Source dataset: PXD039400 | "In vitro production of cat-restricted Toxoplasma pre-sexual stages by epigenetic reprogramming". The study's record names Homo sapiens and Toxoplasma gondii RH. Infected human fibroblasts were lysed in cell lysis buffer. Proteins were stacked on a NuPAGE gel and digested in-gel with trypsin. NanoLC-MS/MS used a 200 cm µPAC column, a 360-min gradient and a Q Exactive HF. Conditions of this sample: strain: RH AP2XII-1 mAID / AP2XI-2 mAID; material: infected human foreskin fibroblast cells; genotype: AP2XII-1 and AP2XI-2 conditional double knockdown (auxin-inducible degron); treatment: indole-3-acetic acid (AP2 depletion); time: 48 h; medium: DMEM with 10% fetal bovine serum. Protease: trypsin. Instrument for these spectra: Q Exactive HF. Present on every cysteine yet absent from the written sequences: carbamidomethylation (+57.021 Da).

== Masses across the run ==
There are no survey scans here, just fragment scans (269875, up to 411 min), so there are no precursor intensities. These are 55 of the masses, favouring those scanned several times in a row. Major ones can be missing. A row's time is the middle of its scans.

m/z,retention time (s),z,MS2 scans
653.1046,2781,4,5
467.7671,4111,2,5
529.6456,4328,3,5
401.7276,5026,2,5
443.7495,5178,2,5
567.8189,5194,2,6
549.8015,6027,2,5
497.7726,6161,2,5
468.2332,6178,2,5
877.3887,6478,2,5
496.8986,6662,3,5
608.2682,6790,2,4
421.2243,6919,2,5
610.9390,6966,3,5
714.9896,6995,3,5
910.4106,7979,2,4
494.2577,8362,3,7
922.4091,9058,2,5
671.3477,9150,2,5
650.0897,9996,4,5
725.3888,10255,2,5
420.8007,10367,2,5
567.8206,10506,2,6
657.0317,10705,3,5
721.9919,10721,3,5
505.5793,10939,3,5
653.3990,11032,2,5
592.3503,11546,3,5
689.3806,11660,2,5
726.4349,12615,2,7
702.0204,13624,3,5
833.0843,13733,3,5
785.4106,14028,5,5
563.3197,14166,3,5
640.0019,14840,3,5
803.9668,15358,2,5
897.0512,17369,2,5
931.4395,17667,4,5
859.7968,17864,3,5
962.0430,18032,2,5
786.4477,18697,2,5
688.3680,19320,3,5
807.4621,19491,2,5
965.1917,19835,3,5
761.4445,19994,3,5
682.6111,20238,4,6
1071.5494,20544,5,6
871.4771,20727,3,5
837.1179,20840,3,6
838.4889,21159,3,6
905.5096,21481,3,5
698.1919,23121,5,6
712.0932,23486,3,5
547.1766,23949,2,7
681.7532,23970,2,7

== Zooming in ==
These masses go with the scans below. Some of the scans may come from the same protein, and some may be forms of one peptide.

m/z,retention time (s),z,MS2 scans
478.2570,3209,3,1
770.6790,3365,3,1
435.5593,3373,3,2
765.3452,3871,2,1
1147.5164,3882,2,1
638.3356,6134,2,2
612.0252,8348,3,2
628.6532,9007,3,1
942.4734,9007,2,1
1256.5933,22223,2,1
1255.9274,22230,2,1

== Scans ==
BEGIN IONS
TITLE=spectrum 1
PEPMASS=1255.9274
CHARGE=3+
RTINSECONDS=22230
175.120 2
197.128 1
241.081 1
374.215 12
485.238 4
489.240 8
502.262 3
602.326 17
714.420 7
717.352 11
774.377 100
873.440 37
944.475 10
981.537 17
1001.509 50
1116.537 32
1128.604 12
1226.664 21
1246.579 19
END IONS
Fragment matches: 175.120 = y1+, 374.215 = y3+, 485.238 = b4-NH3+, 489.240 = y4+, 502.262 = b4+, 602.326 = y5+, 714.420 = b6+, 717.352 = y6+, 774.377 = y7+, 873.440 = y8+, 944.475 = y9+, 981.537 = b9-NH3+, 1001.509 = y10+, 1116.537 = y11+, 1226.664 = b11+
Best hit: QLPYLVANVVELFDSEDAEEEEEDGAVGDIDAQR picked at isotope +1 (85%)
From: 26S protease regulatory subunit 6a, putative (BN1205_007470, A0A125YWY4, Toxoplasma gondii)

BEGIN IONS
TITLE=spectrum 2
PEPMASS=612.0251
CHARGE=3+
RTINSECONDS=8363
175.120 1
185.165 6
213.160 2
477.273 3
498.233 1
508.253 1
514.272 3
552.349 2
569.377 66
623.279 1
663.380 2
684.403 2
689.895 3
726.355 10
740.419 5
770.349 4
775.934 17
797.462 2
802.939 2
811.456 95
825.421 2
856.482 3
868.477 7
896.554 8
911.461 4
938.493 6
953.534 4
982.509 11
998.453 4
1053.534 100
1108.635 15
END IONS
Fragment matches: 175.120 = y1+, 185.165 = a2+, 213.160 = b2+, 552.349 = y5-NH3+, 569.377 = y5+, 684.403 = y6+, 689.895 = y12++, 740.419 = y13++, 775.934 = y14++, 802.939 = y15-NH3++, 811.456 = y15++, 896.554 = y8+, 938.493 = b9+, 1108.635 = y10+
Best hit: VIAATNRPDVLDPALLR (99%)
From: 26S protease regulatory subunit 6a, putative (BN1205_007470, A0A125YWY4, Toxoplasma gondii)

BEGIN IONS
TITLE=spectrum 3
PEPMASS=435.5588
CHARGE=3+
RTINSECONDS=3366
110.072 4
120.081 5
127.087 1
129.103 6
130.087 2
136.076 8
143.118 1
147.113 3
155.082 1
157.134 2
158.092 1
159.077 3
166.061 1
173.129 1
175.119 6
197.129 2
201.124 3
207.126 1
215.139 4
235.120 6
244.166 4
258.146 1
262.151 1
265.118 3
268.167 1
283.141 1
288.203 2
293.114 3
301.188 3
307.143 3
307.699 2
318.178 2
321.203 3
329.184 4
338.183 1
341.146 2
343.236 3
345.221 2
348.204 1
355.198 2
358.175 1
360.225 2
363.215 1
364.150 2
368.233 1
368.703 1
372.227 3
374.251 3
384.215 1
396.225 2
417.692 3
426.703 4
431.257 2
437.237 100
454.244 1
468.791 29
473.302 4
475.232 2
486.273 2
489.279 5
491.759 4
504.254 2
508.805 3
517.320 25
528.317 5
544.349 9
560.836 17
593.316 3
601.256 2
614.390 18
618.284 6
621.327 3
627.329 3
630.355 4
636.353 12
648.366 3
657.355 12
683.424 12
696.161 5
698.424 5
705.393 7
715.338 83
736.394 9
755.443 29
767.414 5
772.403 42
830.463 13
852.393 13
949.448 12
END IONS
Fragment matches: 110.072 = imm H, 158.092 = y1-NH3+, 175.119 = y1+, 215.139 = a2+, 341.146 = PNE internal, 348.204 = LPH internal, 358.175 = y6++, 417.692 = y7-H2O++, 426.703 = y7++, 475.232 = y8++, 601.256 = y5-NH3+, 618.284 = y5+, 715.338 = y6+, 852.393 = y7+, 949.448 = y8+
Best hit: IELPHPNEEAR (99%)
From: 26S protease regulatory subunit 6a, putative (BN1205_007470, A0A125YWY4, Toxoplasma gondii)
Probably co-isolated: LGGPALNVK, charge 2, m/z 434.77; its peaks: 147.113 = y1+, 360.225 = y3+, 396.225 = b5+, 544.349 = y5+, 698.424 = y7+, 755.443 = y8+

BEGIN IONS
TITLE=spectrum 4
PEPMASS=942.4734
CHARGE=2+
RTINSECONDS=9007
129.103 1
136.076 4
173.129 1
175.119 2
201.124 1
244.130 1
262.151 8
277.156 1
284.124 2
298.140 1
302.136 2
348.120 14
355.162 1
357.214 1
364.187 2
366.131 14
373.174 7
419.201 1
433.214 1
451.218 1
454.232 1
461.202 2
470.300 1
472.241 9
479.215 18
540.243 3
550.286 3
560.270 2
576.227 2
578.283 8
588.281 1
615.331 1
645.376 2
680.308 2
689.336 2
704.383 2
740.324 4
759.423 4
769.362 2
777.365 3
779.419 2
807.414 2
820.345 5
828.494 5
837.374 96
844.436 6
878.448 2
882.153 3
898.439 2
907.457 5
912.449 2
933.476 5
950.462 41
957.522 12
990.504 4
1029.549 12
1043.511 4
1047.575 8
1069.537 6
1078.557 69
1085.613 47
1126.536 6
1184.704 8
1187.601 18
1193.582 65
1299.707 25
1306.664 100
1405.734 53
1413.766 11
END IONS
Fragment matches: 136.076 = imm Y, 175.119 = y1+, 244.130 = DK internal, 262.151 = y2+, 277.156 = YL internal, 298.140 = PAE internal, 348.120 = b3-H2O+, 357.214 = LDK internal, 364.187 = SYL internal, 366.131 = b3+, 451.218 = a4+, 461.202 = b4-H2O+, 470.300 = LDKL internal, 479.215 = b4+, 540.243 = y4+, 550.286 = a5+, 560.270 = b5-H2O+, 578.283 = b5+, 740.324 = y6+, 820.345 = y7-NH3+, 837.374 = y7+, 933.476 = p-H2O++, 950.462 = y8+, 1047.575 = b9+, 1078.557 = y9+, 1193.582 = y10+, 1306.664 = y11+, 1405.734 = y12+
Best hit: DSYLVLDKLPAEYDSR (99%)
From: 26S protease regulatory subunit 6a, putative (BN1205_007470, A0A125YWY4, Toxoplasma gondii)

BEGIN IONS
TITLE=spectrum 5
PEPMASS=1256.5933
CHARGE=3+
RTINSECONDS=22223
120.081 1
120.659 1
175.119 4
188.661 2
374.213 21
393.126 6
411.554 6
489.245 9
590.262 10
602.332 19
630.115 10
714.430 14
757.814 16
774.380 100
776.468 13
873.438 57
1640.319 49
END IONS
Fragment matches: 120.081 = imm F, 175.119 = y1+, 374.213 = y3+, 489.245 = y4+, 602.332 = y5+, 714.430 = b6+, 774.380 = y7+, 873.438 = y8+
Best hit: QLPYLVANVVELFDSEDAEEEEEDGAVGDIDAQR picked at isotope +3 (55%)
From: 26S protease regulatory subunit 6a, putative (BN1205_007470, A0A125YWY4, Toxoplasma gondii), if the peptide is right

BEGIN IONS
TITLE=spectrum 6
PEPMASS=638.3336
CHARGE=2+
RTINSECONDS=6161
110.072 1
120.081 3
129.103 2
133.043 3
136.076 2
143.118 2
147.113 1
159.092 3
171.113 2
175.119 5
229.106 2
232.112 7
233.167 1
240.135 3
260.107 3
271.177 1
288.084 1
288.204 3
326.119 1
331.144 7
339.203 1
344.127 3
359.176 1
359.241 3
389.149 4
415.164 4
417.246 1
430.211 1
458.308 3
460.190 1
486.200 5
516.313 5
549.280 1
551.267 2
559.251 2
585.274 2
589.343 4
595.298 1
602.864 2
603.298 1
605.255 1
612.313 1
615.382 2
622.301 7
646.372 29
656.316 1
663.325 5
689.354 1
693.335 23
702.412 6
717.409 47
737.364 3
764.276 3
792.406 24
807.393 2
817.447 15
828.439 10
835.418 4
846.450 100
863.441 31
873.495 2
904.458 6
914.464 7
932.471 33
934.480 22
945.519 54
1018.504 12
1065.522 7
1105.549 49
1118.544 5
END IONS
Fragment matches: 133.043 = imm C(cam), 143.118 = a2+, 171.113 = b2+, 175.119 = y1+, 232.112 = VC-CO internal, 260.107 = VC internal, 271.177 = y2-NH3+, 288.204 = y2+, 331.144 = b3+, 359.176 = VCV internal, 359.241 = y3+, 389.149 = CVE internal, 430.211 = b4+, 458.308 = y4+, 460.190 = CVEA internal, 559.251 = b5+, 589.343 = y5+, 646.372 = y6+, 717.409 = y7+, 828.439 = y8-H2O+, 846.450 = y8+, 945.519 = y9+, 1105.549 = y10+
Best hit: AVCVEAGMVALR (99%)
From: 26S protease regulatory subunit 6a, putative (BN1205_007470, A0A125YWY4, Toxoplasma gondii)
Probably co-isolated: DPMAAVAASMASR, charge 2, m/z 639.30; its peaks: 344.127 = b3+, 415.164 = b4+, 486.200 = b5+, 585.274 = b6+, 622.301 = y6+, 693.335 = y7+, 792.406 = y8+, 863.441 = y9+, 934.480 = y10+, 1065.522 = y11+

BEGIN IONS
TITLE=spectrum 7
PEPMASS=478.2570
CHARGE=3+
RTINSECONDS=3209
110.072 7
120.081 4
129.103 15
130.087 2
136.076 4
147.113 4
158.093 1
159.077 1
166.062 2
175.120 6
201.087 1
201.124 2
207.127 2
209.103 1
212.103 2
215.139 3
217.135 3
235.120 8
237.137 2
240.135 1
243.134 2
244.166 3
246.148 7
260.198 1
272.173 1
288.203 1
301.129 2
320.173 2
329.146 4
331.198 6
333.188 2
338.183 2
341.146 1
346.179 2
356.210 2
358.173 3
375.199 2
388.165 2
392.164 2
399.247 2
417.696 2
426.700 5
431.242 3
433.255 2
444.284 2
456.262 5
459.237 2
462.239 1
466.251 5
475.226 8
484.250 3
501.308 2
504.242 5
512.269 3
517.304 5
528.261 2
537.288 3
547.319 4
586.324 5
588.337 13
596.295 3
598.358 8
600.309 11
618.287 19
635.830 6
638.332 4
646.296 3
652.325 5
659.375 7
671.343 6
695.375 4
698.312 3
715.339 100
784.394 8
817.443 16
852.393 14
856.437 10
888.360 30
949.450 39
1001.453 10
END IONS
Against scan 3, the neutral mass is about 128.09 Da heavier. The peaks in common include scan 3's y1+, y5+, y6+, y6++, y7+, y7++, y8+ and y8++.
Fragment matches: 110.072 = imm H, 158.093 = y1-NH3+, 175.120 = y1+, 201.087 = EA internal, 212.103 = PN internal, 215.139 = IE-CO internal, 235.120 = PH internal, 243.134 = IE internal, 301.129 = y5-NH3++, 341.146 = PNE internal, 358.173 = y6++, 375.199 = y3+, 417.696 = y7-H2O++, 426.700 = y7++, 456.262 = b8-H2O++, 475.226 = y8++, 504.242 = y4+, 596.295 = y10++, 618.287 = y5+, 698.312 = y6-NH3+, 715.339 = y6+, 852.393 = y7+, 949.450 = y8+
Best hit: KIELPHPNEEAR (99%)
From: 26S protease regulatory subunit 6a, putative (BN1205_007470, A0A125YWY4, Toxoplasma gondii)

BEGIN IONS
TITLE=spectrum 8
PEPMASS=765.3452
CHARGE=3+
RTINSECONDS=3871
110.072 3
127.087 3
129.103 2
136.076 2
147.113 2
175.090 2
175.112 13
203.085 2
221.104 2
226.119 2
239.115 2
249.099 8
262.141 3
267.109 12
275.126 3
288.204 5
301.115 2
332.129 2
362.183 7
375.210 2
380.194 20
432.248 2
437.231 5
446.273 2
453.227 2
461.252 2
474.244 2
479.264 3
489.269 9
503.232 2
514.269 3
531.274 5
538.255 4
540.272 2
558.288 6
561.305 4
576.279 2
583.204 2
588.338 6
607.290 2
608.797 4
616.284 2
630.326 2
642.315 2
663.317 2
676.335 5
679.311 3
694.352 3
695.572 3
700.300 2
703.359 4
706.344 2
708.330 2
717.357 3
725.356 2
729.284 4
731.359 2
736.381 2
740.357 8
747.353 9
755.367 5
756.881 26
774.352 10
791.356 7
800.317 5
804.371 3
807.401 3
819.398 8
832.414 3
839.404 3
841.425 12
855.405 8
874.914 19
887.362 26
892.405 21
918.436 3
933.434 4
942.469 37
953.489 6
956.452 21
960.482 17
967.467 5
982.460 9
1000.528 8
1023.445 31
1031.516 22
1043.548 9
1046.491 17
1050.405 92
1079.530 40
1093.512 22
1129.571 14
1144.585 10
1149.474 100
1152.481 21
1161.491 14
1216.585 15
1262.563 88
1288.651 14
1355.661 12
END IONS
Fragment matches: 129.103 = y1-H2O+, 136.076 = imm Y, 147.113 = y1+, 175.090 = a2+, 203.085 = b2+, 262.141 = y2+, 332.129 = b3+, 432.248 = y4+, 489.269 = y5+, 588.338 = y6+, 703.359 = y7+, 874.914 = y15++, 1046.491 = y18++
Best hit: AMEVDERPQEEYNDVGGLDK (90%)
From: 26S protease regulatory subunit 6a, putative (BN1205_007470, A0A125YWY4, Toxoplasma gondii)

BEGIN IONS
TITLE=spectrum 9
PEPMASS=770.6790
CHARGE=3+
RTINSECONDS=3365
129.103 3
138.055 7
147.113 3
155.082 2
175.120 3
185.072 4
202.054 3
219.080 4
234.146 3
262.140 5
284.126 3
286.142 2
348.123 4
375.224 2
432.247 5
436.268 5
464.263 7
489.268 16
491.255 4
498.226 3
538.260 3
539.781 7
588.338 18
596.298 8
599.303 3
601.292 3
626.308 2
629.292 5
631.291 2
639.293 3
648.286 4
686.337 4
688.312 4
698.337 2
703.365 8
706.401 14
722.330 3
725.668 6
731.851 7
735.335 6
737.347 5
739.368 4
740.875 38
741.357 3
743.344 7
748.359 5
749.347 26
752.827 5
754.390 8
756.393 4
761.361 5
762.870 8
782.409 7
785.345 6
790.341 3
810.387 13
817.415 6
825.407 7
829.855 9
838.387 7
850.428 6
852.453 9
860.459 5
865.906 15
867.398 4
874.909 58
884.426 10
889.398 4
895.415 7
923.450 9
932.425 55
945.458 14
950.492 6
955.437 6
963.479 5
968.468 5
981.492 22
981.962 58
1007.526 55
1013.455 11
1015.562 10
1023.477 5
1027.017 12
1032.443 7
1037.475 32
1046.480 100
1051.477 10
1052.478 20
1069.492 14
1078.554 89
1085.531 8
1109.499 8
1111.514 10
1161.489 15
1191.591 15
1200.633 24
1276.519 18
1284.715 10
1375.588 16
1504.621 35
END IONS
Against scan 8, the neutral mass is about 16.00 Da heavier. Recurring here: scan 8's y1+, y2+, y4+, y5+, y6+, y7+, y15++ and y18++. Shifted by that mass: that scan's b2+ to 219.080, b3+ to 348.123.
Fragment matches: 129.103 = y1-H2O+, 147.113 = y1+, 155.082 = b2-CH4SO+, 219.080 = b2+, 262.140 = y2+, 284.126 = b3-CH4SO+, 286.142 = GLD internal, 348.123 = b3+, 375.224 = y3+, 432.247 = y4+, 489.268 = y5+, 588.338 = y6+, 686.337 = y7-NH3+, 703.365 = y7+, 749.347 = p-CH4SO+++, 810.387 = y14++, 817.415 = y8+, 865.906 = y15-H2O++, 874.909 = y15++, 932.425 = y16++, 981.962 = y17++, 1037.475 = y18-H2O++, 1046.480 = y18++
Best hit: AM[Oxidation]EVDERPQEEYNDVGGLDK (99%)
From: 26S protease regulatory subunit 6a, putative (BN1205_007470, A0A125YWY4, Toxoplasma gondii)

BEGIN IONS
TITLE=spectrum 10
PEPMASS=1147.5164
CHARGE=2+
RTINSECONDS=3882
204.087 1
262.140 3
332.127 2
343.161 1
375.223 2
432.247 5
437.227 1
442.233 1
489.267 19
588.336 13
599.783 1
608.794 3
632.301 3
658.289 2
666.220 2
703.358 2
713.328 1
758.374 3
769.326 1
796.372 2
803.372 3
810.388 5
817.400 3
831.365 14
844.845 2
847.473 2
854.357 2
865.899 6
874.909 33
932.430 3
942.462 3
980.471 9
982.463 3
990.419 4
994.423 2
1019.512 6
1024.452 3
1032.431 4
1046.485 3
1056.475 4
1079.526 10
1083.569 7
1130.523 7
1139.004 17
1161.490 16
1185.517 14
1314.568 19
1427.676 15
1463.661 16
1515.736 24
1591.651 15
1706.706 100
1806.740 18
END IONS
Same neutral mass as scan 8, at another charge and at about the same time. The peaks in common include scan 8's b3+, y2+, y4+, y5+, y6+, y7+, y15++ and y18++.
Fragment matches: 262.140 = y2+, 332.127 = b3+, 343.161 = GGLD internal, 375.223 = y3+, 432.247 = y4+, 489.267 = y5+, 588.336 = y6+, 703.358 = y7+, 803.372 = a7+, 810.388 = y14++, 817.400 = y8+, 831.365 = b7+, 844.845 = b14-H2O++, 865.899 = y15-H2O++, 874.909 = y15++, 932.430 = y16++, 980.471 = y9+, 1046.485 = y18++, 1056.475 = b9+, 1139.004 = p-NH3++, 1185.517 = b10+, 1314.568 = b11+, 1463.661 = y13+, 1591.651 = b13+, 1706.706 = b14+
Best hit: AMEVDERPQEEYNDVGGLDK (99%)
From: 26S protease regulatory subunit 6a, putative (BN1205_007470, A0A125YWY4, Toxoplasma gondii)

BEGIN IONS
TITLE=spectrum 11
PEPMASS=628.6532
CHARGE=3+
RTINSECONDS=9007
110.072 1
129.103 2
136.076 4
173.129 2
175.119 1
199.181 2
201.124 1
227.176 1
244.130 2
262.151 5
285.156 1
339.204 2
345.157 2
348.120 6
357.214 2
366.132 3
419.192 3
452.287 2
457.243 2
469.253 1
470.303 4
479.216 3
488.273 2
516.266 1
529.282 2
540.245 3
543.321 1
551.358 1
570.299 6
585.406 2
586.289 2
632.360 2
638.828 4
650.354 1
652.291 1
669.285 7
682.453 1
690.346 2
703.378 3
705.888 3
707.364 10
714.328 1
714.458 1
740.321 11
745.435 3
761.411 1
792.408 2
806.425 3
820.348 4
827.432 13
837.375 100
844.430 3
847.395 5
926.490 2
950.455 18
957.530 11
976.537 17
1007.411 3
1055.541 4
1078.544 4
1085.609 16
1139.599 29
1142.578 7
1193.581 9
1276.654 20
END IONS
The same neutral mass as scan 4, at another charge and at about the same time. Recurring here: scan 4's y1+, y2+, y4+, y6+, y7+, y8+, y9+ and y10+.
Fragment matches: 136.076 = imm Y, 175.119 = y1+, 244.130 = DK internal, 262.151 = y2+, 348.120 = b3-H2O+, 357.214 = LDK internal, 366.132 = b3+, 419.192 = y7++, 479.216 = b4+, 540.245 = y4+, 669.285 = y5+, 703.378 = y12++, 740.321 = y6+, 820.348 = y7-NH3+, 837.375 = y7+, 950.455 = y8+, 1078.544 = y9+, 1193.581 = y10+
Best hit: DSYLVLDKLPAEYDSR (99%)
From: 26S protease regulatory subunit 6a, putative (BN1205_007470, A0A125YWY4, Toxoplasma gondii)
Probably co-isolated: LSEVLQEYFK, charge 2, m/z 628.33; its peaks: 201.124 = b2+, 457.243 = y3+, 586.289 = y4+, 827.432 = y6+, 1055.541 = y8+, 1142.578 = y9+

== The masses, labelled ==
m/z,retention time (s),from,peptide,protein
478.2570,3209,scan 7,KIELPHPNEEAR,"26S protease regulatory subunit 6a, putative (A0A125YWY4)"
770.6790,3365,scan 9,AM[Oxidation]EVDERPQEEYNDVGGLDK,"26S protease regulatory subunit 6a, putative (A0A125YWY4)"
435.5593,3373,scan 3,IELPHPNEEAR,"26S protease regulatory subunit 6a, putative (A0A125YWY4)"
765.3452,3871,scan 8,AMEVDERPQEEYNDVGGLDK,"26S protease regulatory subunit 6a, putative (A0A125YWY4)"
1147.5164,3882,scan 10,AMEVDERPQEEYNDVGGLDK,"26S protease regulatory subunit 6a, putative (A0A125YWY4)"
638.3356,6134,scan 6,AVCVEAGMVALR,"26S protease regulatory subunit 6a, putative (A0A125YWY4)"
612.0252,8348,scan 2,VIAATNRPDVLDPALLR,"26S protease regulatory subunit 6a, putative (A0A125YWY4)"
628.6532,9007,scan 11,DSYLVLDKLPAEYDSR,"26S protease regulatory subunit 6a, putative (A0A125YWY4)"
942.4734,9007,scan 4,DSYLVLDKLPAEYDSR,"26S protease regulatory subunit 6a, putative (A0A125YWY4)"
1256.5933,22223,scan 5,QLPYLVANVVELFDSEDAEEEEEDGAVGDIDAQR picked at isotope +3 (uncertain),"26S protease regulatory subunit 6a, putative (A0A125YWY4), if the peptide is right"
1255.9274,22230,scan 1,QLPYLVANVVELFDSEDAEEEEEDGAVGDIDAQR picked at isotope +1,"26S protease regulatory subunit 6a, putative (A0A125YWY4)"

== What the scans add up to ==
- Scans 1, 2, 3, 4, 6, 7, 8, 9, 10 and 11: 7 peptides of 26S protease regulatory subunit 6a, putative (BN1205_007470, A0A125YWY4, Toxoplasma gondii). These scans cover residues 71-104, 143-158, 161-180, 315-331, 338-349 and 386-397 of its 427 residues. Scan 5 may belong here too.